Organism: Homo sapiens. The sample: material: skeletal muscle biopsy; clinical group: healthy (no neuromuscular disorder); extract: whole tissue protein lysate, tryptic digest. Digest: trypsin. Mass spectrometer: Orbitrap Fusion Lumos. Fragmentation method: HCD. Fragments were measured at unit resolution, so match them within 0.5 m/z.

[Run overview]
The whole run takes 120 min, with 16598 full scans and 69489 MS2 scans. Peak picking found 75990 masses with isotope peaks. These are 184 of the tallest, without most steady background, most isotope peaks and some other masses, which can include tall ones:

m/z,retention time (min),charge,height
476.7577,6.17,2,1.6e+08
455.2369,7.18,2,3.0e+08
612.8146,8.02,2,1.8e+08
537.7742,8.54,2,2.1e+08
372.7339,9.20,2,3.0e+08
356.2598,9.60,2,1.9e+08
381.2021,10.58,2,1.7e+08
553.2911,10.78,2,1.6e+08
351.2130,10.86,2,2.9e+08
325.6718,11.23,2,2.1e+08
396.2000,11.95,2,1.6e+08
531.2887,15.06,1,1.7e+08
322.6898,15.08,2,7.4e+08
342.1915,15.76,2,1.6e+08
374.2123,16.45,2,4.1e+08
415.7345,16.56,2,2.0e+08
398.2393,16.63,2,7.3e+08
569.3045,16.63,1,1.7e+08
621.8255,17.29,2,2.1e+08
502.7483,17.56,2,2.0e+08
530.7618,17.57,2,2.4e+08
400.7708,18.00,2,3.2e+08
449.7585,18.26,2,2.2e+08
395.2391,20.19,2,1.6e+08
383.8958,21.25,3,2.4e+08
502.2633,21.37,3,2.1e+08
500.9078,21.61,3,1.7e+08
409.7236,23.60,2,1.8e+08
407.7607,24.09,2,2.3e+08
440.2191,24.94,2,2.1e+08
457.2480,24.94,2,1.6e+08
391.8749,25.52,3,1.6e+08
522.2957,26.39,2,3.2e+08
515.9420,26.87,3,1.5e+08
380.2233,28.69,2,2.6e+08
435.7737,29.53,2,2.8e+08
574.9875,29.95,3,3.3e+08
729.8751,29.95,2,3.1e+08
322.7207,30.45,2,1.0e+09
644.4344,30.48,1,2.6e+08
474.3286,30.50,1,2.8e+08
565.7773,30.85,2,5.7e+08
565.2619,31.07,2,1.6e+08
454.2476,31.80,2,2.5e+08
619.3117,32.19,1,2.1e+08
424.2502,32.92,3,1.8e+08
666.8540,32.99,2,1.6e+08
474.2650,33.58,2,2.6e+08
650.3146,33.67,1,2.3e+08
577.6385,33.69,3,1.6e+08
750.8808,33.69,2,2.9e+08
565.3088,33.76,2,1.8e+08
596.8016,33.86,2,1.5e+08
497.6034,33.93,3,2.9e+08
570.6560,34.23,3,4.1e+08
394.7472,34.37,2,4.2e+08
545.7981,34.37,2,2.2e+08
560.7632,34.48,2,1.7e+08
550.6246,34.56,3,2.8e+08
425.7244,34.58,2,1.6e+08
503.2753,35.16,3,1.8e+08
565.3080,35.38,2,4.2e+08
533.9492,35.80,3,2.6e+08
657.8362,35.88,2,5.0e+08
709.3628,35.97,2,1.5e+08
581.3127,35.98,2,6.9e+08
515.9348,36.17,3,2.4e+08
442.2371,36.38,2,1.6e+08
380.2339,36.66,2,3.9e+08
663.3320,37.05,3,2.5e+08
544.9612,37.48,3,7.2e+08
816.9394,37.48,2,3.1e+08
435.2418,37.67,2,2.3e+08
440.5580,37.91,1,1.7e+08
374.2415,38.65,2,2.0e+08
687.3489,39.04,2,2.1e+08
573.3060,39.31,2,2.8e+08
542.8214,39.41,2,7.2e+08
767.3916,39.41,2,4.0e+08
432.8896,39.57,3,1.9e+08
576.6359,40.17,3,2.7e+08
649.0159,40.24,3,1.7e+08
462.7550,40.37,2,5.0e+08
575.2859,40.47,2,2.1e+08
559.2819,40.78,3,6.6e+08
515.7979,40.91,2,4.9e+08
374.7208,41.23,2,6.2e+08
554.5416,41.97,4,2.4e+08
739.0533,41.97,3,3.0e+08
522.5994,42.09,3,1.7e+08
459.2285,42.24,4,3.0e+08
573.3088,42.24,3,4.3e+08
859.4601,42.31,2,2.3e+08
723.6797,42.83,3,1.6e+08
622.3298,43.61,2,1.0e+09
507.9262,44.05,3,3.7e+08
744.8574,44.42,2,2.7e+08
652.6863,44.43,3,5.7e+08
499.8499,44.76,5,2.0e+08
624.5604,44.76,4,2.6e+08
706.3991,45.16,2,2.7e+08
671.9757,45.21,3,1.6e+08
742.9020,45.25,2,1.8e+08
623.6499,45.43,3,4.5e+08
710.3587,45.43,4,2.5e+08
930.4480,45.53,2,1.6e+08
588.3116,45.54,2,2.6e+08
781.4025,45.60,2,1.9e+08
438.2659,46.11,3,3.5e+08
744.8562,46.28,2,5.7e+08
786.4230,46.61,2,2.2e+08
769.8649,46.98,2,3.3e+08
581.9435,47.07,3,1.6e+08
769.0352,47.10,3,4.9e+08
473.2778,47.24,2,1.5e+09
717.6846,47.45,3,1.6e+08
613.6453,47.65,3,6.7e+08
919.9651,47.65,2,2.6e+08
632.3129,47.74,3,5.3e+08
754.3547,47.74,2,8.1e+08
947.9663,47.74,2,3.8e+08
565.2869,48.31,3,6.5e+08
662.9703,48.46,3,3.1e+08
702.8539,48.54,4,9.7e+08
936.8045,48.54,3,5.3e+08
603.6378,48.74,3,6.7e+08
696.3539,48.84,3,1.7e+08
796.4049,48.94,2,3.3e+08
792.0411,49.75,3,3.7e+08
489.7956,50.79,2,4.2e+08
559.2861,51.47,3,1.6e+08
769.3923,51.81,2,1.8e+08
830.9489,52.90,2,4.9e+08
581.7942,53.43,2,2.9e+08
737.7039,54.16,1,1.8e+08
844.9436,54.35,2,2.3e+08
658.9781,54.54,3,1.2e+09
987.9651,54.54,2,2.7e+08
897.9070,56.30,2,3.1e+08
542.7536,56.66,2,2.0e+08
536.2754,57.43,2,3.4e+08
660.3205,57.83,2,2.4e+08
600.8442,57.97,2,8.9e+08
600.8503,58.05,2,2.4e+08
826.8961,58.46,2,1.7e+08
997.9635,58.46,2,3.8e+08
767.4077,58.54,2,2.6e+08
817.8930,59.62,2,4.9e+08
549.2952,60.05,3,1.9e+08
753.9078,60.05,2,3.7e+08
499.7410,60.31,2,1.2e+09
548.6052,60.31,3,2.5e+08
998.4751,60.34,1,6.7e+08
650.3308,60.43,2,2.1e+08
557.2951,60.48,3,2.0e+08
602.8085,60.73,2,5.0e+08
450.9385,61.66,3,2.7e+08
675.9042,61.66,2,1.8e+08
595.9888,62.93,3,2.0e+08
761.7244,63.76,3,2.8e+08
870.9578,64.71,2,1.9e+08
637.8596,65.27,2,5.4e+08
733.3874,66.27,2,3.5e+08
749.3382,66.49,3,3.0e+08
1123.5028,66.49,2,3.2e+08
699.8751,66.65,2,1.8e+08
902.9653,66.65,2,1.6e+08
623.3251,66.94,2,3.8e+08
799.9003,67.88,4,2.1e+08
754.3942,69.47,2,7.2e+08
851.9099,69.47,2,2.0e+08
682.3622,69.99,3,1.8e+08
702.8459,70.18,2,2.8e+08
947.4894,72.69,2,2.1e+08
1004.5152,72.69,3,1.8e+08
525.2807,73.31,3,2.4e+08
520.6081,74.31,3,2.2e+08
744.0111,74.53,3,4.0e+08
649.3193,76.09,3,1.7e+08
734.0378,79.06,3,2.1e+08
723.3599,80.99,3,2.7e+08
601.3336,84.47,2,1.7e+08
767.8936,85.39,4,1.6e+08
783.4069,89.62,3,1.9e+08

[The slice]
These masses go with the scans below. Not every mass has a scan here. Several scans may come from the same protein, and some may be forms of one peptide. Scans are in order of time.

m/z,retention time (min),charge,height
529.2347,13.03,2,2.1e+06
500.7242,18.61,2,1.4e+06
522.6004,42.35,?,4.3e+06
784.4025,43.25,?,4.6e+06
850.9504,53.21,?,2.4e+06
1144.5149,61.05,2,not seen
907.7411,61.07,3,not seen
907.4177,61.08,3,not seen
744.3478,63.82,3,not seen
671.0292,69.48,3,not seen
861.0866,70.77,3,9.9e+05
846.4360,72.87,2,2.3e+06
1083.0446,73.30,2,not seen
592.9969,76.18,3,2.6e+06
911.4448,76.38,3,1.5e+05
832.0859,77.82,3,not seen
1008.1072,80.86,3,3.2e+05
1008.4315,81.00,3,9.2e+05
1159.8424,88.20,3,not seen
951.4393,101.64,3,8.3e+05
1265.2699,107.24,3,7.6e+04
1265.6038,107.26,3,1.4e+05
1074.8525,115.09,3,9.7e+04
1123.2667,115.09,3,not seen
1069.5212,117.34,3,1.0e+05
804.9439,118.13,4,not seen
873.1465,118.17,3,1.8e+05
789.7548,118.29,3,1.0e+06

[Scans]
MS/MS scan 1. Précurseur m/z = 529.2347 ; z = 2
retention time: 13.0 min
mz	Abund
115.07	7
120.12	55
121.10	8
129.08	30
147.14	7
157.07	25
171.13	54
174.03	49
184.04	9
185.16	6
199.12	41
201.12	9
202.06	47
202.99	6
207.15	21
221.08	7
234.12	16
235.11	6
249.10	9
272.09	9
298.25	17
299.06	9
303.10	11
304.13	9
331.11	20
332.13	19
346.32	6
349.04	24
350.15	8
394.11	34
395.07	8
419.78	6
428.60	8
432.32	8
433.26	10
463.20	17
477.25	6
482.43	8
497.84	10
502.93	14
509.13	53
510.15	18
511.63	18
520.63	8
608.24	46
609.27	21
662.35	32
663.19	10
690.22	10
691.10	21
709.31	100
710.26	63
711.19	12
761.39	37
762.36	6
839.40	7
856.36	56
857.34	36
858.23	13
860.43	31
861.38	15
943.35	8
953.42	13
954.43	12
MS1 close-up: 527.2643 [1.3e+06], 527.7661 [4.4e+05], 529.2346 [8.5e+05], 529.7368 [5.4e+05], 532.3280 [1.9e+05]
Potential peptides:
1. NSFTVDC(cam)SK, 0.99
Fragment annotation: 147.14 [y1], 234.12 [y2], 394.11 [y3], 509.13 [y4], 608.24 [y5], 709.31 [y6], 856.36 [y7], 428.60 [y7++], 943.35 [y8], 202.06 [b2], 349.04 [b3], 129.08 [y1-H2O], 346.32 [y6-H2O++], 839.40 [y7-NH3], 419.78 [y7-H2O++], 184.04 [b2-H2O], 331.11 [b3-H2O], 174.03 [a2], 120.12 [immonium F], 350.15 [b3 isotope], 395.07 [y3 isotope], 510.15 [y4 isotope], 609.27 [y5 isotope], 857.34 [y7 isotope]

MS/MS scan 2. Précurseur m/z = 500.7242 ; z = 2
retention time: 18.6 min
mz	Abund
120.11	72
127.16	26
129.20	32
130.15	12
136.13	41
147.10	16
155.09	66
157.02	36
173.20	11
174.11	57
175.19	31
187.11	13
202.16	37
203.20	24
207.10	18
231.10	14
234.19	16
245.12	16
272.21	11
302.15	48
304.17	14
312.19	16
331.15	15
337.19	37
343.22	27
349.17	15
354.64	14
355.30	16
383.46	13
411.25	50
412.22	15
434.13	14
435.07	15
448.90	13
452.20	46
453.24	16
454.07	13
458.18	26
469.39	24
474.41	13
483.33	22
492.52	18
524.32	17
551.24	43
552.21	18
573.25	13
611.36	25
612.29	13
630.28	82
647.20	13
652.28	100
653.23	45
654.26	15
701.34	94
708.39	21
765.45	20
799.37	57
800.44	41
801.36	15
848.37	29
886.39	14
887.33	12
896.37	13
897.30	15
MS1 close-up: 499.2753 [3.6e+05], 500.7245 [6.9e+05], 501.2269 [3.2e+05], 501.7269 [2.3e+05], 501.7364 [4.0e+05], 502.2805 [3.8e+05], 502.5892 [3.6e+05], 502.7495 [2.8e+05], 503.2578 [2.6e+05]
Against scan 1, the neutral mass is about 57.02 Da lighter. Recurring here: scan 1's b2, b3, y1 and y2. Moved by the same mass: scan 1's y3 to 337.19, y4 to 452.20, y5 to 551.24, y6 to 652.28, y7 to 799.37.
Potential peptides:
1. NSFTVDCSK, 0.99
Fragment annotation: 147.10 [y1], 234.19 [y2], 337.19 [y3], 452.20 [y4], 551.24 [y5], 652.28 [y6], 799.37 [y7], 886.39 [y8], 202.16 [b2], 349.17 [b3], 129.20 [y1-H2O], 434.13 [y4-H2O], 331.15 [b3-H2O], 647.20 [b6-NH3], 174.11 [a2], 120.11 [immonium F], 453.24 [y4 isotope], 552.21 [y5 isotope], 653.23 [y6 isotope]

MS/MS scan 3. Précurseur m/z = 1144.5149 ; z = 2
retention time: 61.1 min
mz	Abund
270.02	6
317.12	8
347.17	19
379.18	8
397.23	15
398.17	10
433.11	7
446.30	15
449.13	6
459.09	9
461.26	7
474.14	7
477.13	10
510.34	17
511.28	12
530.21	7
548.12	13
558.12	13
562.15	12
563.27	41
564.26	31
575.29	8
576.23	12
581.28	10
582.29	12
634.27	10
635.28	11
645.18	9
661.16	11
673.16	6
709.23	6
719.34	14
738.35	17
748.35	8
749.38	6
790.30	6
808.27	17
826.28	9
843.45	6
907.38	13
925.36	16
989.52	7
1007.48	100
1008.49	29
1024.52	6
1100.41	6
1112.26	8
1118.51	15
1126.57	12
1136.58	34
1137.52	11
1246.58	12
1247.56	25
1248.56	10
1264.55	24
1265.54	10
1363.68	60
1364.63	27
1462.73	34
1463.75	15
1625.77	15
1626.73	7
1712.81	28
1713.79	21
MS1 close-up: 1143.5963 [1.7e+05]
Potential peptides:
1. DGSC(cam)GVSYVVQEPGDYEVSIK, 0.90
Fragment annotation: 347.17 [y3], 446.30 [y4], 575.29 [y5], 738.35 [y6], 1007.48 [y9], 1136.58 [y10], 1264.55 [y11], 1363.68 [y12], 1462.73 [y13], 1625.77 [y14], 1712.81 [y15], 477.13 [b5], 576.23 [b6], 826.28 [b8], 925.36 [b9], 1024.52 [b10], 989.52 [y9-H2O], 1118.51 [y10-H2O], 1246.58 [y11-H2O], 1247.56 [y11-NH3], 459.09 [b5-H2O], 558.12 [b6-H2O], 645.18 [b7-H2O], 808.27 [b8-H2O], 907.38 [b9-H2O], 449.13 [a5], 548.12 [a6], 635.28 [a7], 1008.49 [y9 isotope], 1137.52 [y10 isotope], 1248.56 [y11-NH3 isotope], 1265.54 [y11 isotope], 1364.63 [y12 isotope], 1463.75 [y13 isotope], 1626.73 [y14 isotope], 1713.79 [y15 isotope]

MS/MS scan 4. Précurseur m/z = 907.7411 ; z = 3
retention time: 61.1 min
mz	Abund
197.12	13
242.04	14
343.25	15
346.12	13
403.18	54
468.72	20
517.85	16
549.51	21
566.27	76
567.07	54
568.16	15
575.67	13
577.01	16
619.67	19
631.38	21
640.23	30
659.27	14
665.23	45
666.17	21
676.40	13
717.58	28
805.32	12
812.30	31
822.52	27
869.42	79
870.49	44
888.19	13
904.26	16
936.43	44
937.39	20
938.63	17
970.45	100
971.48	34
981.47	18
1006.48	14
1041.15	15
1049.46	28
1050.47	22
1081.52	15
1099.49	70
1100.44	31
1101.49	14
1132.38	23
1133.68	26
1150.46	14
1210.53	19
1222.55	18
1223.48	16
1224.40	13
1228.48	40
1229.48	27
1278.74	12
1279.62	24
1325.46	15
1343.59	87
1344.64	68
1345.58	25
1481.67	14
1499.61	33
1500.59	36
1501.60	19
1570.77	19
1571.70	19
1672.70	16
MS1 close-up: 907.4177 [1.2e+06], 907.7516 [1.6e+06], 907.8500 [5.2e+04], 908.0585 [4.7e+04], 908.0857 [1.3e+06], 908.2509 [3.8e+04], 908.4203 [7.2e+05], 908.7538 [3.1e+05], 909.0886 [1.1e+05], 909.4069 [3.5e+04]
Potential peptides:
1. N(deam)MKDEGFNITAGVDEETGFVYGGNR, 0.15
2. NMKDEGFN(deam)ITAGVDEETGFVYGGNR, 0.10
3. NMKDEGFNITAGVDEETGFVYGGNR as its M+1 isotope, 0.05
Fragment annotation for the first candidate: 346.12 [y3], 403.18 [y4], 566.27 [y5], 665.23 [y6], 812.30 [y7], 869.42 [y8], 970.45 [y9], 1099.49 [y10], 1228.48 [y11], 1343.59 [y12], 1499.61 [y14], 1570.77 [y15], 1222.55 [b11], 1279.62 [b12], 640.23 [b12++], 1081.52 [y10-H2O], 1210.53 [y11-H2O], 1481.67 [y14-H2O], 659.27 [b6-NH3], 805.32 [b7-H2O], 631.38 [b12-H2O++], 666.17 [y6 isotope], 870.49 [y8 isotope], 971.48 [y9 isotope], 1100.44 [y10 isotope], 1223.48 [b11 isotope], 1229.48 [y11 isotope], 1344.64 [y12 isotope], 1500.59 [y14 isotope], 1571.70 [y15 isotope]

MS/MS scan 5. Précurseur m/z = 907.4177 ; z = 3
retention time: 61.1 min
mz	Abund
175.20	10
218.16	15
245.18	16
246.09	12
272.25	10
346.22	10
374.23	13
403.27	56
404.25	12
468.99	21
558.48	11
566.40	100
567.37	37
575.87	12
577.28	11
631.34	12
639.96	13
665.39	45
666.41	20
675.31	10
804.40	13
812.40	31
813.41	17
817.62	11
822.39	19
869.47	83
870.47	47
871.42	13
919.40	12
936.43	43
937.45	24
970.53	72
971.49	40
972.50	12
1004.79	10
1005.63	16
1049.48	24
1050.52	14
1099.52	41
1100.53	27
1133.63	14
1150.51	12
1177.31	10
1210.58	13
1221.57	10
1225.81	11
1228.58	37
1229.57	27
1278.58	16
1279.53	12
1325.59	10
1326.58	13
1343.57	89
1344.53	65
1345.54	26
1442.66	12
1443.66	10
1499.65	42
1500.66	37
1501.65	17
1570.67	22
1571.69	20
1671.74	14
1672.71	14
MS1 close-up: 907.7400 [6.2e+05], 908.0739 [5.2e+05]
Potential peptides:
1. NMKDEGFNITAGVDEETGFVYGGNR, 0.99
Fragment annotation: 175.20 [y1], 346.22 [y3], 403.27 [y4], 566.40 [y5], 665.39 [y6], 812.40 [y7], 869.47 [y8], 970.53 [y9], 1099.52 [y10], 1228.58 [y11], 1343.57 [y12], 1442.66 [y13], 1499.65 [y14], 1570.67 [y15], 1671.74 [y16], 374.23 [b3], 245.18 [b4++], 675.31 [b6], 822.39 [b7], 936.43 [b8], 468.99 [b8++], 1049.48 [b9], 1150.51 [b10], 575.87 [b10++], 1221.57 [b11], 1278.58 [b12], 639.96 [b12++], 1210.58 [y11-H2O], 1325.59 [y12-H2O], 1326.58 [y12-NH3], 804.40 [b7-H2O], 919.40 [b8-NH3], 218.16 [a2], 404.25 [y4 isotope], 567.37 [y5 isotope], 666.41 [y6 isotope], 813.41 [y7 isotope], 870.47 [y8 isotope], 937.45 [b8 isotope], 971.49 [y9 isotope], 1050.52 [b9 isotope], 1100.53 [y10 isotope], 1229.57 [y11 isotope], 1279.53 [b12 isotope], 1344.53 [y12 isotope], 1443.66 [y13 isotope], 1500.66 [y14 isotope], 1571.69 [y15 isotope], 1672.71 [y16 isotope]

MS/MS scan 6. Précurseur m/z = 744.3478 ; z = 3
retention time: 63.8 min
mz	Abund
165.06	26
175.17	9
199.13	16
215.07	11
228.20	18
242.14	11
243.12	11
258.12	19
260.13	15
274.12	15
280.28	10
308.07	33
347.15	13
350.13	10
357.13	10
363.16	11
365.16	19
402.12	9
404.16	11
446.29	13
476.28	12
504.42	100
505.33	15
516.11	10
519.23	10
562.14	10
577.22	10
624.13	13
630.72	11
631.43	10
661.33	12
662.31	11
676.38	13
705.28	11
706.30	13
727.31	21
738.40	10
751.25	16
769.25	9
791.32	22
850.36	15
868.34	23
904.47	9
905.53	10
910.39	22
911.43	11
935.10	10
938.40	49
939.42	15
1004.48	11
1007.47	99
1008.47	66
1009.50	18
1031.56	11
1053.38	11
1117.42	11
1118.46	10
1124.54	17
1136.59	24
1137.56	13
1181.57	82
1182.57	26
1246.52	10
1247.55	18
Compared with scan 3, the neutral mass is about 56.99 Da lighter. Recurring here: that scan's y3, y4, y6, y9 and y10. Shifted by that mass: that scan's b6 to 519.23, b8 to 769.25, b9 to 868.34.
Potential peptides:
1. DGSCGVSYVVQEPGDYEVSIK, 0.99
Fragment annotation: 260.13 [y2], 347.15 [y3], 446.29 [y4], 738.40 [y6], 910.39 [y8], 1007.47 [y9], 504.42 [y9++], 1136.59 [y10], 935.10 [y17++], 363.16 [b4], 519.23 [b6], 769.25 [b8], 868.34 [b9], 661.33 [b13++], 243.12 [y2-NH3], 1247.55 [y11-NH3], 402.12 [b5-H2O], 751.25 [b8-H2O], 850.36 [b9-H2O], 242.14 [y2-H2O or b3-H2O], 911.43 [y8 isotope], 1008.47 [y9 isotope], 1137.56 [y10 isotope]

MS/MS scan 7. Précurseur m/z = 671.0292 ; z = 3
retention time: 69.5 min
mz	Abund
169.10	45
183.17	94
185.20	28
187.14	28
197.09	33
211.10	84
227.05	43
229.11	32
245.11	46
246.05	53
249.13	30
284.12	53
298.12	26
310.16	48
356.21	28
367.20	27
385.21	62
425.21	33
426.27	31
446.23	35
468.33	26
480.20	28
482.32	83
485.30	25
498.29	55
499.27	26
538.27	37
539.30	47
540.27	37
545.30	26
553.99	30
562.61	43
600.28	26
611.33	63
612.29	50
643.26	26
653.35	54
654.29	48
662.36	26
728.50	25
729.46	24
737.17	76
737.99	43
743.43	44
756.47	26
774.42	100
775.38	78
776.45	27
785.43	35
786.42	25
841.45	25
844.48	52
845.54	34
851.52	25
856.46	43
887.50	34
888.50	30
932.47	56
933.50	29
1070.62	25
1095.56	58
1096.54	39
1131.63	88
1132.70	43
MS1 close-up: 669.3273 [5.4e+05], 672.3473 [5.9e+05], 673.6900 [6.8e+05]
Potential peptides:
1. LPVIDPESGN(deam)TLYILTHK, 0.60
Fragment annotation: 284.12 [y2], 385.21 [y3], 498.29 [y4], 611.33 [y5], 774.42 [y6], 887.50 [y7], 737.17 [y13++], 211.10 [b2], 310.16 [b3], 538.27 [b5], 562.61 [b11++], 367.20 [y3-H2O], 480.20 [y4-H2O], 756.47 [y6-H2O], 728.50 [y13-H2O++], 553.99 [b11-H2O++], 183.17 [a2], 851.52 [y15++ or b8]

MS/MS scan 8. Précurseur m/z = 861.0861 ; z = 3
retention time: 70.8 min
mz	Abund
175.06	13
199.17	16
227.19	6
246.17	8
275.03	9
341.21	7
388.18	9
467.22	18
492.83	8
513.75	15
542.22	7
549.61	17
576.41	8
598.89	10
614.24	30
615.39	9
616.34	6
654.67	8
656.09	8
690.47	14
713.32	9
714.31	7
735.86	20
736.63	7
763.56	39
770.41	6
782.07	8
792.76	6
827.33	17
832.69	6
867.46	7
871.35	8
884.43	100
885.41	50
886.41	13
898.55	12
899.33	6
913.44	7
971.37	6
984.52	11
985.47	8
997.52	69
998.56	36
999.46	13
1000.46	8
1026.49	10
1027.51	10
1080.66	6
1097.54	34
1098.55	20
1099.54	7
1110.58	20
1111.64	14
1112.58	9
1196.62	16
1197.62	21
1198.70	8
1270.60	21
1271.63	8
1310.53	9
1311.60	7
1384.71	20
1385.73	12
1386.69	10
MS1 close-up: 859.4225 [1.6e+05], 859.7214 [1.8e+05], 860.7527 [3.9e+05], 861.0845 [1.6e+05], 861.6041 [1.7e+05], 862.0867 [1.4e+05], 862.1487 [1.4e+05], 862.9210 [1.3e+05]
Potential peptides:
1. LINYHQ(deam)EQAVNC(cam)LLGNVFYER, 0.40
2. LINYHQEQAVN(deam)C(cam)LLGNVFYER, 0.30
3. LINYHQEQ(deam)AVNC(cam)LLGNVFYER, 0.10
4. LIN(deam)YHQEQAVNC(cam)LLGNVFYER, 0.05
The doubt is over which residue is modified.
Fragment annotation for the first candidate: 175.06 [y1], 467.22 [y3], 614.24 [y4], 713.32 [y5], 827.33 [y6], 884.43 [y7], 997.52 [y8], 1110.58 [y9], 1270.60 [y10], 1384.71 [y11], 227.19 [b2], 341.21 [b3], 770.41 [b6], 549.61 [b9++], 1197.62 [b10], 792.76 [b13++], 984.52 [b17++], 867.46 [y7-NH3], 1080.66 [b9-H2O], 199.17 [a2], 871.35 [a7], 615.39 [y4 isotope], 885.41 [y7 isotope], 998.56 [y8 isotope], 1111.64 [y9 isotope], 1198.70 [b10 isotope], 1271.63 [y10 isotope], 1385.73 [y11 isotope]

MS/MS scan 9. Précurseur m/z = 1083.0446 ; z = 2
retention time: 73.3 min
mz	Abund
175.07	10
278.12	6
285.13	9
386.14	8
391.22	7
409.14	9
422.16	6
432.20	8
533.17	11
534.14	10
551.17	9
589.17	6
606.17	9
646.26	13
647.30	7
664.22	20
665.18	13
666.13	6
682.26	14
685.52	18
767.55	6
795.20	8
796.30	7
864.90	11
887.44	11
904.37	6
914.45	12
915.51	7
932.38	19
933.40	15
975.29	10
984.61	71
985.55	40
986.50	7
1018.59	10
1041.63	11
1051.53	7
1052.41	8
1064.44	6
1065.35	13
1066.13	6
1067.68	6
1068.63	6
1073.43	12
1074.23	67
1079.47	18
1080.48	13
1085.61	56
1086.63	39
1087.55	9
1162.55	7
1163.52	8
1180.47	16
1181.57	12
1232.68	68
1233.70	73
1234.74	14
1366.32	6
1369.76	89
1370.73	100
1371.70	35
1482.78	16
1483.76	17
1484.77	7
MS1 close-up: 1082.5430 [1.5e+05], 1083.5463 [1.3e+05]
Potential peptides:
1. ESGYNMIHFTPLQTLGLSR as its M+1 isotope, 0.85
Fragment annotation: 175.07 [y1], 432.20 [y4], 646.26 [y6], 887.44 [y8], 984.61 [y9], 1085.61 [y10], 1232.68 [y11], 1369.76 [y12], 685.52 [y12++], 1482.78 [y13], 551.17 [b5], 682.26 [b6], 795.20 [b7], 932.38 [b8], 1079.47 [b9], 1180.47 [b10], 1067.68 [y10-H2O], 533.17 [b5-H2O], 664.22 [b6-H2O], 914.45 [b8-H2O], 1162.55 [b10-H2O], 1163.52 [b10-NH3], 409.14 [a4], 904.37 [a8], 1051.53 [a9], 1073.43 [p-H2O++], 915.51 [b8-H2O isotope], 985.55 [y9 isotope], 1080.48 [b9 isotope], 1086.63 [y10 isotope], 1181.57 [b10 isotope], 1483.76 [y13 isotope]

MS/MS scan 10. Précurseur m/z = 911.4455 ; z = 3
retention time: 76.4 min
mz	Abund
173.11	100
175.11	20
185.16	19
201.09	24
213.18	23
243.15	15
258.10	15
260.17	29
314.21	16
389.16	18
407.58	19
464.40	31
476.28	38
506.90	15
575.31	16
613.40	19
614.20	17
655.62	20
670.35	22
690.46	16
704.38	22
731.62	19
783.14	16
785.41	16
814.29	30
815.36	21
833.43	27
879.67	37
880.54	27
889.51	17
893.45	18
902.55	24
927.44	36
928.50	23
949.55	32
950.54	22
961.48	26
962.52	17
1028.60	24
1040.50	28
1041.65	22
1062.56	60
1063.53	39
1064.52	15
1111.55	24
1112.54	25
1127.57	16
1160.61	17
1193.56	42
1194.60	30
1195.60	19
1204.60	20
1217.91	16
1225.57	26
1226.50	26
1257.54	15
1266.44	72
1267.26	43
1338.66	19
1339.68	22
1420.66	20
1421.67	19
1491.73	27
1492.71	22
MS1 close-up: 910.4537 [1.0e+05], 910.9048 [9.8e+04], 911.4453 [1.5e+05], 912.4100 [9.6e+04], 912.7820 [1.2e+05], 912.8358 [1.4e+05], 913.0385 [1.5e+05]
Potential peptides:
1. SIPDTYAEHLIAGGLMTQ(deam)EEVSEIK, 0.75
Fragment annotation: 260.17 [y2], 389.16 [y3], 476.28 [y4], 575.31 [y5], 704.38 [y6], 833.43 [y7], 1063.53 [y9], 1194.60 [y10], 1028.60 [y19++], 1160.61 [y21++], 1266.44 [y23++], 201.09 [b2], 1127.57 [b10], 243.15 [y2-NH3], 173.11 [a2], 1064.52 [y9 isotope], 1195.60 [y10 isotope]

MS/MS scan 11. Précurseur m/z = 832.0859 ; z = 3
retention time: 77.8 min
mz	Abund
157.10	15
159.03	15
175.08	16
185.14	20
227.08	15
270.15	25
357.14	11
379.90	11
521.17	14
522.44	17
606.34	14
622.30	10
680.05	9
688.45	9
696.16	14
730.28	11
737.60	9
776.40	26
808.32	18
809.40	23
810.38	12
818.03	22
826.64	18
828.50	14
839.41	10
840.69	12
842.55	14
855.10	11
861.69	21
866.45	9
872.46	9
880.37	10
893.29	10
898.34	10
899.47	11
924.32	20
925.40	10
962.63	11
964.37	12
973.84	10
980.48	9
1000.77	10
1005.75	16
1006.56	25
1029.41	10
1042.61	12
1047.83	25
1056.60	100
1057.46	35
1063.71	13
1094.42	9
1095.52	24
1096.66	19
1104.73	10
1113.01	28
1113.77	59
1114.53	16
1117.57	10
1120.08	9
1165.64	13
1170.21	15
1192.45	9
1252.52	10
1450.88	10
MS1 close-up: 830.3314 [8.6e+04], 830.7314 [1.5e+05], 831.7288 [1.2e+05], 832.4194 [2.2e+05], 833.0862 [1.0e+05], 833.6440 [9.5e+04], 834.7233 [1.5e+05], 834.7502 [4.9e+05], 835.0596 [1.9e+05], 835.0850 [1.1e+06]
Potential peptides:
1. GVILTSDRPGVFSAGLDLTEMCGR, 0.99
Fragment annotation: 175.08 [y1], 696.16 [y6], 809.40 [y7], 924.32 [y8], 1094.42 [y10], 1165.64 [y11], 1252.52 [y12], 962.63 [y18++], 1056.60 [y20++], 1113.01 [y21++], 157.10 [b2], 270.15 [b3], 842.55 [b8], 1095.52 [b11], 622.30 [b12++], 818.03 [y16-H2O++], 810.38 [y7 isotope], 925.40 [y8 isotope], 1096.66 [b11 isotope]

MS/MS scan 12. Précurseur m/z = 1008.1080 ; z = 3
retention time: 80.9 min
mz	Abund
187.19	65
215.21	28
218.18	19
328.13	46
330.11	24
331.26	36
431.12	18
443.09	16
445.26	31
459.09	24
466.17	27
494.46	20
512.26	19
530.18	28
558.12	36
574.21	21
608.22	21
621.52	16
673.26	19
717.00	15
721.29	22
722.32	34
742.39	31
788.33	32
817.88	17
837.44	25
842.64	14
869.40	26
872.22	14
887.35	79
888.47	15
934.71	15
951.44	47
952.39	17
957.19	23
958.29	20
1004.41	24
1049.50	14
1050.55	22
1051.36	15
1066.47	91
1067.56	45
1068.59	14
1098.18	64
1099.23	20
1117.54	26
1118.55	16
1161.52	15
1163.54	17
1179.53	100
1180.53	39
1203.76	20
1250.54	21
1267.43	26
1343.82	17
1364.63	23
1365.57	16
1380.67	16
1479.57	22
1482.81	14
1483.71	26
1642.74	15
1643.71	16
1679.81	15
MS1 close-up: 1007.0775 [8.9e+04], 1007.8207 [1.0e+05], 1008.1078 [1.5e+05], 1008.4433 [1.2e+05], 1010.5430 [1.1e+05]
Potential peptides:
1. TLDPDDMVYC(cam)GIYDNALDNDNYNLAK, 0.99
Fragment annotation: 218.18 [y2], 331.26 [y3], 445.26 [y4], 608.22 [y5], 722.32 [y6], 837.44 [y7], 951.44 [y8], 1066.47 [y9], 1179.53 [y10], 1250.54 [y11], 1364.63 [y12], 1479.57 [y13], 1642.74 [y14], 215.21 [b2], 330.11 [b3], 788.33 [b7], 887.35 [b8], 1050.55 [b9], 1267.43 [b11], 1380.67 [b12], 1049.50 [y9-NH3], 1161.52 [y10-H2O], 187.19 [a2], 869.40 [b8-H2O or y15-H2O++], 888.47 [b8 isotope], 952.39 [y8 isotope], 1051.36 [b9 isotope], 1067.56 [y9 isotope], 1180.53 [y10 isotope], 1365.57 [y12 isotope], 1643.71 [y14 isotope]

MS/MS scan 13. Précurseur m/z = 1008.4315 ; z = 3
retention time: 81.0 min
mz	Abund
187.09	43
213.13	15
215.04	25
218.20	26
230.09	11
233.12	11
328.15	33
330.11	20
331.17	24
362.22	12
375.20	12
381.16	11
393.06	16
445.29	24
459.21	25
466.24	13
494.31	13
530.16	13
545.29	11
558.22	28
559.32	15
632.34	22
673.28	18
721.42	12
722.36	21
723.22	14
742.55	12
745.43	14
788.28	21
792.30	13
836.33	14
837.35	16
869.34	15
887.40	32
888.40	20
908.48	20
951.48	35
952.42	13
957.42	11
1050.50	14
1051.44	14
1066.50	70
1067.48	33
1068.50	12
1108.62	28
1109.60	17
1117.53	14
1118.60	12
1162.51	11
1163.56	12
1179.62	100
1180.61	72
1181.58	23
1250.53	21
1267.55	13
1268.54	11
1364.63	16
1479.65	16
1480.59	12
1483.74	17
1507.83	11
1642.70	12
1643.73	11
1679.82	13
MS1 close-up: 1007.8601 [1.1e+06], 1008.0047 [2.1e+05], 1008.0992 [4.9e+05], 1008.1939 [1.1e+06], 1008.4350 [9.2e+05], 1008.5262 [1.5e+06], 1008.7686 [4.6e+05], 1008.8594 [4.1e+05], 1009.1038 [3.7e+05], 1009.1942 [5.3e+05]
Potential peptides:
1. TLDPDDMVYC(cam)GIYDNALDNDNYNLAK as its M+1 isotope, 0.40
2. TLDPDDMVYC(cam)GIYDN(deam)ALDNDNYNLAK, 0.15
3. TLDPDDMVYC(cam)GIYDNALDN(deam)DNYNLAK, 0.05
Fragment annotation for the first candidate: 218.20 [y2], 331.17 [y3], 445.29 [y4], 722.36 [y6], 837.35 [y7], 951.48 [y8], 1066.50 [y9], 1179.62 [y10], 1250.53 [y11], 1364.63 [y12], 1479.65 [y13], 1642.70 [y14], 215.04 [b2], 330.11 [b3], 788.28 [b7], 887.40 [b8], 1050.50 [b9], 1267.55 [b11], 1162.51 [y10-NH3], 869.34 [b8-H2O], 187.09 [a2], 888.40 [b8 isotope], 952.42 [y8 isotope], 1067.48 [y9 isotope], 1180.61 [y10 isotope], 1268.54 [b11 isotope], 1480.59 [y13 isotope], 1643.73 [y14 isotope]

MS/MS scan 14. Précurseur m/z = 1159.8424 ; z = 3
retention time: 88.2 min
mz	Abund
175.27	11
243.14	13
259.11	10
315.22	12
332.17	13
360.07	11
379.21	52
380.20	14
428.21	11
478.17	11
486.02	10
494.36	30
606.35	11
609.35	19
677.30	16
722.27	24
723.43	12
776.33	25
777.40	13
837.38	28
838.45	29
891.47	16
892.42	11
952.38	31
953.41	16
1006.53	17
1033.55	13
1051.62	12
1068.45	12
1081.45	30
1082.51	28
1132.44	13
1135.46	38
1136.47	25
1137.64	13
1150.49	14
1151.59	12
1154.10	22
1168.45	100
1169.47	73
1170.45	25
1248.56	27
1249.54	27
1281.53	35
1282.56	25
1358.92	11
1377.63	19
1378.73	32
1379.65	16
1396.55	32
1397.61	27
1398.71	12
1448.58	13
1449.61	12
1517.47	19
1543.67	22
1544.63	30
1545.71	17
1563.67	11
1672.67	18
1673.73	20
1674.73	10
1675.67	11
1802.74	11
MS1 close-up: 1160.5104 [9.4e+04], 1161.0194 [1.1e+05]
Potential peptides:
1. KADYQAVDDEIEANLEEFDISEDDIDDGFR as its M+1 isotope, 0.75
2. KADYQAVDDEIEAN(deam)LEEFDISEDDIDDGFR, 0.15
Fragment annotation for the first candidate: 379.21 [y3], 494.36 [y4], 609.35 [y5], 722.27 [y6], 837.38 [y7], 952.38 [y8], 1081.45 [y9], 1168.45 [y10], 1281.53 [y11], 1396.55 [y12], 1543.67 [y13], 1672.67 [y14], 315.22 [b3], 478.17 [b4], 606.35 [b5], 677.30 [b6], 776.33 [b7], 891.47 [b8], 1135.46 [b10], 1248.56 [b11], 1377.63 [b12], 1448.58 [b13], 838.45 [b15++], 1150.49 [y10-H2O], 1544.63 [b14-H2O], 380.20 [y3 isotope], 723.43 [y6 isotope], 777.40 [b7 isotope], 892.42 [b8 isotope], 953.41 [y8 isotope], 1136.47 [b10 isotope], 1151.59 [y10-H2O isotope], 1169.47 [y10 isotope], 1249.54 [b11 isotope], 1282.56 [y11 isotope], 1397.61 [y12 isotope], 1449.61 [b13 isotope], 1545.71 [b14-H2O isotope], 1673.73 [y14 isotope]

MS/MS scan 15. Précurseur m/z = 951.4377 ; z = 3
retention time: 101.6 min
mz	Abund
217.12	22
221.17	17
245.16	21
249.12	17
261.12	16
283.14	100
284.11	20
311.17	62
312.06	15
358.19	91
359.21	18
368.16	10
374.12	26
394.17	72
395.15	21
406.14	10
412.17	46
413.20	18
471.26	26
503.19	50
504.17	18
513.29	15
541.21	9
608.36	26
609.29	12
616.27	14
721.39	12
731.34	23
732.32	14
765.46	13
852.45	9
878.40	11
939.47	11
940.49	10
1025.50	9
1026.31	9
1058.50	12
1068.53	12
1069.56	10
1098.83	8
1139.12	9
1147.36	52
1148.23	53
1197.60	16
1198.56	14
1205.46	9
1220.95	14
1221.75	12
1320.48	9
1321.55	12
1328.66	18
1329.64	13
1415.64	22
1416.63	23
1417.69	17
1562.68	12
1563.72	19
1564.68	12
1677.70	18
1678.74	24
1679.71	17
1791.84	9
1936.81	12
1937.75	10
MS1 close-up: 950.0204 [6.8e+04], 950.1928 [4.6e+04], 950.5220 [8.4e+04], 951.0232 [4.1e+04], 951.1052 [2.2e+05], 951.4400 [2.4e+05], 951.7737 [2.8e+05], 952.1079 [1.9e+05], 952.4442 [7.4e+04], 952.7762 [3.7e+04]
Potential peptides:
1. YFTFPFEEIDFSMEESMIHLPNK as its M+1 isotope, 0.45
Fragment annotation: 261.12 [y2], 358.19 [y3], 471.26 [y4], 608.36 [y5], 721.39 [y6], 852.45 [y7], 939.47 [y8], 1068.53 [y9], 1197.60 [y10], 1328.66 [y11], 1415.64 [y12], 1562.68 [y13], 1677.70 [y14], 1098.83 [y18++], 1147.36 [y19++], 1220.95 [y20++], 311.17 [b2], 412.17 [b3], 394.17 [b3-H2O], 541.21 [b4-H2O], 283.14 [a2], 359.21 [y3 isotope], 395.15 [b3-H2O isotope], 609.29 [y5 isotope], 1069.56 [y9 isotope], 1198.56 [y10 isotope], 1329.64 [y11 isotope], 1416.63 [y12 isotope]

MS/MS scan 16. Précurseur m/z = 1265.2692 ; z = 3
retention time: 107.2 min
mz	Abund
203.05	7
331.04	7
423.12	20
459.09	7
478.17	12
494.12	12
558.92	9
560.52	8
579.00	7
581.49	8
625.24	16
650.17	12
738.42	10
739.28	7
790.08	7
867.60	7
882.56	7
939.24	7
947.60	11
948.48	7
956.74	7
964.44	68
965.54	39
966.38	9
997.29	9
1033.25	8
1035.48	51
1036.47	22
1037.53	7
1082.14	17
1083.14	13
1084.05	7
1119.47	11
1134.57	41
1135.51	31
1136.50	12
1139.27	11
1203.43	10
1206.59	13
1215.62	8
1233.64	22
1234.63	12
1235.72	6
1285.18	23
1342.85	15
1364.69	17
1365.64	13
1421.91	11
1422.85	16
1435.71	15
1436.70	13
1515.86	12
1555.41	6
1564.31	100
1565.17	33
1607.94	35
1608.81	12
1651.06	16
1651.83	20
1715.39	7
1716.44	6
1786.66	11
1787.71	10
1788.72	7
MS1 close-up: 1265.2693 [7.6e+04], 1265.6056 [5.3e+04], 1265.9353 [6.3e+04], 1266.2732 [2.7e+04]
Potential peptides:
1. DSYGASSPWC(cam)DYQLRPNFTIAMVVAPELFTTEK, 0.99
Fragment annotation: 478.17 [y4], 625.24 [y5], 738.42 [y6], 867.60 [y7], 964.44 [y8], 1035.48 [y9], 1134.57 [y10], 1233.64 [y11], 1364.69 [y12], 1435.71 [y13], 1139.27 [y20++], 1203.43 [y21++], 1651.06 [y28++], 203.05 [b2], 423.12 [b4], 494.12 [b5], 1786.66 [b15], 650.17 [b7-H2O], 1206.59 [b21-H2O++], 965.54 [y8 isotope], 1036.47 [y9 isotope], 1135.51 [y10 isotope], 1234.63 [y11 isotope], 1365.64 [y12 isotope], 1436.70 [y13 isotope], 1787.71 [b15 isotope]

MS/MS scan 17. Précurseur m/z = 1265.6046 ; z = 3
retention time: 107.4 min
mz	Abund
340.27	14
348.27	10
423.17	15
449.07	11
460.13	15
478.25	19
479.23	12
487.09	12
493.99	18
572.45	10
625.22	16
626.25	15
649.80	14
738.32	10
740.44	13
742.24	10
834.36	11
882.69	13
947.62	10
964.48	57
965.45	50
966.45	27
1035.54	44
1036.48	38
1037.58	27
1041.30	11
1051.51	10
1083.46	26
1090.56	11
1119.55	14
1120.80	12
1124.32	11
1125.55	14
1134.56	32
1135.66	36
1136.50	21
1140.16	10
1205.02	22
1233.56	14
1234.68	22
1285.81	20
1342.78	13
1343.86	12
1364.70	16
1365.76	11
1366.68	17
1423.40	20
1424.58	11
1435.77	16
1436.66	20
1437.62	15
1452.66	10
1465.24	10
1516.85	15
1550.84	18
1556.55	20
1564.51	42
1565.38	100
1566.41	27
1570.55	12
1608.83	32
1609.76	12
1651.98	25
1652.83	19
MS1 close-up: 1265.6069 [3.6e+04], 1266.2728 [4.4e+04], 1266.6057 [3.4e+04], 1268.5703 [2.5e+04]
Potential peptides:
1. DSYGASSPWC(cam)DYQLRPN(deam)FTIAMVVAPELFTTEK, 0.30
2. DSYGASSPWC(cam)DYQLRPNFTIAMVVAPELFTTEK as its M+1 isotope, 0.30
3. DSYGASSPWC(cam)DYQ(deam)LRPNFTIAMVVAPELFTTEK, 0.20
Fragment annotation for the first candidate: 478.25 [y4], 625.22 [y5], 738.32 [y6], 964.48 [y8], 1035.54 [y9], 1134.56 [y10], 1233.56 [y11], 1364.70 [y12], 1435.77 [y13], 1342.78 [y23++], 1564.51 [y26++], 423.17 [b4], 1083.46 [y19++ or a10], 1365.76 [y12 isotope]

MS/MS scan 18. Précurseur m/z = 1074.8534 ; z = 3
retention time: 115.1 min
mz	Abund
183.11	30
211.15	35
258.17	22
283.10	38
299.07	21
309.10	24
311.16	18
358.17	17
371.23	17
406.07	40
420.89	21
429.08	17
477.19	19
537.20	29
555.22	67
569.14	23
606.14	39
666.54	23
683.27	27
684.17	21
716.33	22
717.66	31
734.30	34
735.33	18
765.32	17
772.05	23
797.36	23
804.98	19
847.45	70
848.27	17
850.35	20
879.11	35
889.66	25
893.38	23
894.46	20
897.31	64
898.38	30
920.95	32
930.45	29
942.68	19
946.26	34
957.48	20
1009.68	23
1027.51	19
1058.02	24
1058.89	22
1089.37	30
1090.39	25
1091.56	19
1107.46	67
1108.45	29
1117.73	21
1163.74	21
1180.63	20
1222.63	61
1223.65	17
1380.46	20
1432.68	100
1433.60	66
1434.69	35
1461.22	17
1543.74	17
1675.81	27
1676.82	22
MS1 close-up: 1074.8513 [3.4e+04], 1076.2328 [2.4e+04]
Potential peptides:
1. M(ox)YPTDDSAPLPAGTLDQPLFEVIQEAMQK as its M+1 isotope, 0.90
Fragment annotation: 406.07 [y3], 477.19 [y4], 606.14 [y5], 734.30 [y6], 847.45 [y7], 1222.63 [y10], 1432.68 [y12], 1675.81 [y14], 1009.68 [y18++], 1058.02 [y19++], 311.16 [b2], 897.31 [b8], 1107.46 [b10], 717.66 [b14++], 258.17 [y2-NH3], 716.33 [y6-H2O], 1543.74 [y13-NH3], 1089.37 [b10-H2O], 283.10 [a2], 735.33 [y6 isotope], 848.27 [y7 isotope], 898.38 [b8 isotope], 1090.39 [b10-H2O isotope], 1108.45 [b10 isotope], 1223.65 [y10 isotope], 1676.82 [y14 isotope]

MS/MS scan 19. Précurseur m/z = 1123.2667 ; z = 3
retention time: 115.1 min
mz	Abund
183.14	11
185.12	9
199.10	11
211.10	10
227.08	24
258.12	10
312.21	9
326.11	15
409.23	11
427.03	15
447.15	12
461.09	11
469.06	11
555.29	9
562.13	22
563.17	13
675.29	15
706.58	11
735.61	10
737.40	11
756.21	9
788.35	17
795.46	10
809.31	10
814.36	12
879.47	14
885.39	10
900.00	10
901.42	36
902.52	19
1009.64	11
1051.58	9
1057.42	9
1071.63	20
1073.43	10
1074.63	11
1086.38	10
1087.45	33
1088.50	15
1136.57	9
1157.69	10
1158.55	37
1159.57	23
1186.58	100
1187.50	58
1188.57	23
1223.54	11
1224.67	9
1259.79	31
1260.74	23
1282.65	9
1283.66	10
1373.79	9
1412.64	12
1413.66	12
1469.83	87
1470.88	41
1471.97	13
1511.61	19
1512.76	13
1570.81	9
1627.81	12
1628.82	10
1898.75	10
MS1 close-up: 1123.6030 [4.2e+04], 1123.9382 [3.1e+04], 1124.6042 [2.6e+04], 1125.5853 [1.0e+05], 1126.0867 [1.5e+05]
Potential peptides:
1. LGMAPFHFWVPEVTQGTPLTSGLLLLTWQK, 0.99
Fragment annotation: 461.09 [y3], 562.13 [y4], 675.29 [y5], 788.35 [y6], 1071.63 [y9], 1158.55 [y10], 1259.79 [y11], 1469.83 [y13], 735.61 [y13++], 1570.81 [y14], 814.36 [y15++], 1087.45 [b9], 1186.58 [b10], 1283.66 [b11], 1412.64 [b12], 1511.61 [b13], 756.21 [b13++], 1898.75 [b17], 258.12 [y2-NH3], 901.42 [y7 or b8], 1627.81 [y15 or y29++], 1088.50 [b9 isotope], 1159.57 [y10 isotope], 1187.50 [b10 isotope], 1260.74 [y11 isotope], 1413.66 [b12 isotope], 1470.88 [y13 isotope], 1512.76 [b13 isotope]

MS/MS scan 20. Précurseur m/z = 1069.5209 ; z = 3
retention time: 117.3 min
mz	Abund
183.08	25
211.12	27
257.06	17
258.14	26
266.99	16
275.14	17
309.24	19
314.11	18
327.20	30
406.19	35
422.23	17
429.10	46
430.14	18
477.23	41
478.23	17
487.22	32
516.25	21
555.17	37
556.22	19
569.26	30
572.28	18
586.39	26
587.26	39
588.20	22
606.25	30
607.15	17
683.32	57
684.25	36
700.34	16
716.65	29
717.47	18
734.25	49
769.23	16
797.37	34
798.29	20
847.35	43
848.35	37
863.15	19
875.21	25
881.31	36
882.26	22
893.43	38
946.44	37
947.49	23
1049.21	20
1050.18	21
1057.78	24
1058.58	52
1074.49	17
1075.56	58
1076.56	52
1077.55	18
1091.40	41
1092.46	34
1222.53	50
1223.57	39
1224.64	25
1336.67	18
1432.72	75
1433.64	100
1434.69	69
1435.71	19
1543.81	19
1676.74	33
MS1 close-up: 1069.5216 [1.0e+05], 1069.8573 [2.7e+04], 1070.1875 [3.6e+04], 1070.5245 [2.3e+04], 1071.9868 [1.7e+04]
Potential peptides:
1. MYPTDDSAPLPAGTLDQPLFEVIQEAMQK as its M+1 isotope, 0.80
2. MYPTDDSAPLPAGTLDQ(deam)PLFEVIQEAMQK, 0.05
The extra dalton could be deamidation or an isotope peak.
Fragment annotation for the first candidate: 275.14 [y2], 406.19 [y3], 477.23 [y4], 606.25 [y5], 734.25 [y6], 847.35 [y7], 946.44 [y8], 1075.56 [y9], 1222.53 [y10], 1432.72 [y12], 881.31 [b8], 1091.40 [b10], 257.06 [y2-H2O], 258.14 [y2-NH3], 1543.81 [y13-NH3], 1049.21 [y19-H2O++], 700.34 [b14-H2O++], 266.99 [a2], 478.23 [y4 isotope], 882.26 [b8 isotope], 947.49 [y8 isotope], 1092.46 [b10 isotope], 1223.57 [y10 isotope]

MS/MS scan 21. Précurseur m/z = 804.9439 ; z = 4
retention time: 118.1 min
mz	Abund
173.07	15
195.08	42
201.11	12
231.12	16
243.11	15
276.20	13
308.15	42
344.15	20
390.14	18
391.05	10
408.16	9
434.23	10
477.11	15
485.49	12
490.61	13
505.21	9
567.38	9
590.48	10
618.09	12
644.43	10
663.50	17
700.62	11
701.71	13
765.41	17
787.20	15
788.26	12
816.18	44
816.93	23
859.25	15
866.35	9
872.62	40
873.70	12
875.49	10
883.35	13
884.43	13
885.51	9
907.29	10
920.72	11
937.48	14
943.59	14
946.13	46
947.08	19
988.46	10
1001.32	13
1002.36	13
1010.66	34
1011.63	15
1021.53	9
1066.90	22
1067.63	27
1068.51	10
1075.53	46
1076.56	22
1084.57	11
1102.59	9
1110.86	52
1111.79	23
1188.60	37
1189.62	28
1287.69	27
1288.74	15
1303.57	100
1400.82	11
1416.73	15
Potential peptides:
1. FKNPPVNSLSLEFLTELVISLEKLENDK, 0.99
Fragment annotation: 505.21 [y4], 618.09 [y5], 875.49 [y7], 988.46 [y8], 1075.53 [y9], 1188.60 [y10], 1287.69 [y11], 644.43 [y11++], 1400.82 [y12], 765.41 [y13++], 816.18 [y14++], 872.62 [y15++], 946.13 [y16++], 1010.66 [y17++], 1110.86 [y19++], 276.20 [b2], 390.14 [b3], 1084.57 [b10], 866.35 [b8-H2O], 1076.56 [y9 isotope], 1189.62 [y10 isotope], 1288.74 [y11 isotope]

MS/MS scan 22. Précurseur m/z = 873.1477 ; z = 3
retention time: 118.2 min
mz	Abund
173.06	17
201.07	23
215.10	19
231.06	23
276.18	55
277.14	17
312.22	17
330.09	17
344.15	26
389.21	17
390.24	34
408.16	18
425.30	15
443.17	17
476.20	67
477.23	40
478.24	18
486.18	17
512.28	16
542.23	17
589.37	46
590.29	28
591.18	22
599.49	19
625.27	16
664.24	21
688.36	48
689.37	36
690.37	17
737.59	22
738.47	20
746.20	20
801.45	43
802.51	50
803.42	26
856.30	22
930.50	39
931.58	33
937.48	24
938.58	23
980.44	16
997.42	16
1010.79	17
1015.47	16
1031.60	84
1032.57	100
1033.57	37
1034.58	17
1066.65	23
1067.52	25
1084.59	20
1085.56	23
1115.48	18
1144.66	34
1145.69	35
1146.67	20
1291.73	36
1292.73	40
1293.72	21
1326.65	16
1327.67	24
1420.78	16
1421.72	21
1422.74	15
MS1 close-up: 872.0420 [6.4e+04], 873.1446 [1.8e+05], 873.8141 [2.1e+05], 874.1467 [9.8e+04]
Compared with scan 21, the neutral mass is about 599.33 Da lighter. Shared peaks include scan 21's b3 and b10. Moved by the same mass: scan 21's y8 to 389.21 (y3 here), y9 to 476.20 (y4 here), y10 to 589.37 (y5 here), y11 to 688.36 (y6 here), y12 to 801.45 (y7 here).
Potential peptides:
1. FKNPPVNSLSLEFLTELVISLEK, 0.90
Fragment annotation: 389.21 [y3], 476.20 [y4], 589.37 [y5], 688.36 [y6], 801.45 [y7], 930.50 [y8], 1031.60 [y9], 1144.66 [y10], 1291.73 [y11], 1420.78 [y12], 390.24 [b3], 997.42 [b9], 1084.59 [b10], 599.49 [b11++], 1326.65 [b12], 664.24 [b12++], 737.59 [b13++], 1015.47 [b18++], 1115.48 [b20++], 980.44 [b9-NH3], 1067.52 [b10-NH3], 276.18 [y2 or b2]

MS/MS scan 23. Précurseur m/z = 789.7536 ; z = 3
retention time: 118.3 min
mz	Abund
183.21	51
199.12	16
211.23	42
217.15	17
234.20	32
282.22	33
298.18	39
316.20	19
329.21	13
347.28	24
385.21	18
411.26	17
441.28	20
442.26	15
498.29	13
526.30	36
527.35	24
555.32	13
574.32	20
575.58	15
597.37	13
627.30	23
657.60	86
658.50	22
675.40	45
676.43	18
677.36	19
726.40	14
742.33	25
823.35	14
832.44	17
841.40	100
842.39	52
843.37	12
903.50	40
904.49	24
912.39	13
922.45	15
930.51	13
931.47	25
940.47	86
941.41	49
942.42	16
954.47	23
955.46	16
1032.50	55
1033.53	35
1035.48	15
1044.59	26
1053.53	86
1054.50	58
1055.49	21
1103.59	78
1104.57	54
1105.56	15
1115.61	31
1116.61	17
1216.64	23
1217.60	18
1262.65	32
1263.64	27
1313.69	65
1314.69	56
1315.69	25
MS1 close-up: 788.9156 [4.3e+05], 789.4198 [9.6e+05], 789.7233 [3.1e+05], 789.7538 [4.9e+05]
Potential peptides:
1. VPTADLEDVLPLAEDITN(deam)ILSK, 0.20
2. VPTADLEDVLPLAEDITNILSK as its M+1 isotope, 0.20
The extra dalton could be deamidation or an isotope peak.
Fragment annotation for the first candidate: 234.20 [y2], 347.28 [y3], 904.49 [y8], 1033.53 [y9], 1104.57 [y10], 298.18 [b3], 597.37 [b6], 726.40 [b7], 841.40 [b8], 940.47 [b9], 1053.53 [b10], 954.47 [b18++], 217.15 [y2-NH3], 329.21 [y3-H2O], 823.35 [b8-H2O], 922.45 [b9-H2O], 1035.48 [b10-H2O or y19++], 842.39 [b8 isotope], 941.41 [b9 isotope], 1054.50 [b10 isotope], 1105.56 [y10 isotope]

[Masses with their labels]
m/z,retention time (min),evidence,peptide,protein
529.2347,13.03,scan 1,NSFTVDC(cam)SK,FLNC
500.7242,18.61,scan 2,NSFTVDCSK,FLNC
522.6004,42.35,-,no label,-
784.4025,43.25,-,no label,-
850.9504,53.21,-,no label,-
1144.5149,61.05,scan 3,DGSC(cam)GVSYVVQEPGDYEVSIK,FLNC
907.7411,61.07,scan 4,N(deam)MKDEGFNITAGVDEETGFVYGGNR (only a guess),"AGL, if the peptide is right"
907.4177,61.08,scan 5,NMKDEGFNITAGVDEETGFVYGGNR,AGL
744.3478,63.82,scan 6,DGSCGVSYVVQEPGDYEVSIK,FLNC
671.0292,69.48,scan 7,LPVIDPESGN(deam)TLYILTHK (uncertain),"PRKAG1, if the peptide is right"
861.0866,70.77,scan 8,LINYHQ(deam)EQAVNC(cam)LLGNVFYER (site uncertain),AGL
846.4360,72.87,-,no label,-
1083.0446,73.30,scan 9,ESGYNMIHFTPLQTLGLSR as its M+1 isotope,AGL
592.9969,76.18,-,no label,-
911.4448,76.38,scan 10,SIPDTYAEHLIAGGLMTQ(deam)EEVSEIK (uncertain),"DHTKD1, if the peptide is right"
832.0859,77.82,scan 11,GVILTSDRPGVFSAGLDLTEMCGR,ECI1
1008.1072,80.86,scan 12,TLDPDDMVYC(cam)GIYDNALDNDNYNLAK,AGL
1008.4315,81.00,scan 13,TLDPDDMVYC(cam)GIYDNALDNDNYNLAK as its M+1 isotope (only a guess),"AGL, if the peptide is right"
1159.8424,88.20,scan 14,KADYQAVDDEIEANLEEFDISEDDIDDGFR as its M+1 isotope (modification uncertain),CAPN2
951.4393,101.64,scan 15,YFTFPFEEIDFSMEESMIHLPNK as its M+1 isotope (only a guess),"AGL, if the peptide is right"
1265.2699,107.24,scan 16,DSYGASSPWC(cam)DYQLRPNFTIAMVVAPELFTTEK,AGL
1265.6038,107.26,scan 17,DSYGASSPWC(cam)DYQLRPN(deam)FTIAMVVAPELFTTEK (only a guess),"AGL, if the peptide is right"
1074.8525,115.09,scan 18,M(ox)YPTDDSAPLPAGTLDQPLFEVIQEAMQK as its M+1 isotope,AGL
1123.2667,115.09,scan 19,LGMAPFHFWVPEVTQGTPLTSGLLLLTWQK,MT-ND2
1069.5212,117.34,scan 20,MYPTDDSAPLPAGTLDQPLFEVIQEAMQK as its M+1 isotope (uncertain),AGL
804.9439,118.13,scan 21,FKNPPVNSLSLEFLTELVISLEKLENDK,ECI1
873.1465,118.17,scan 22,FKNPPVNSLSLEFLTELVISLEK,ECI1
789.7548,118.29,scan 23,VPTADLEDVLPLAEDITN(deam)ILSK (only a guess),"GC, if the peptide is right"

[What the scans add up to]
- Scans 1, 2, 3 and 6: 2 peptides of Filamin-C (FLNC, Q14315). These scans cover residues 2366-2386 and 2654-2662 of its 2725 residues.
- Scans 5, 8, 9, 12, 16, 18 and 20: 6 peptides of Glycogen debranching enzyme (AGL, P35573). These scans cover residues 152-170, 388-408, 1182-1210, 1229-1253, 1364-1396 and 1416-1441 of its 1532 residues. Scans 4, 13, 15 and 17 may belong here too.
- Scans 11, 21 and 22: 3 peptides of Enoyl-CoA delta isomerase 1, mitochondrial (ECI1, P42126). These scans cover residues 62-89 and 93-116 of its 302 residues.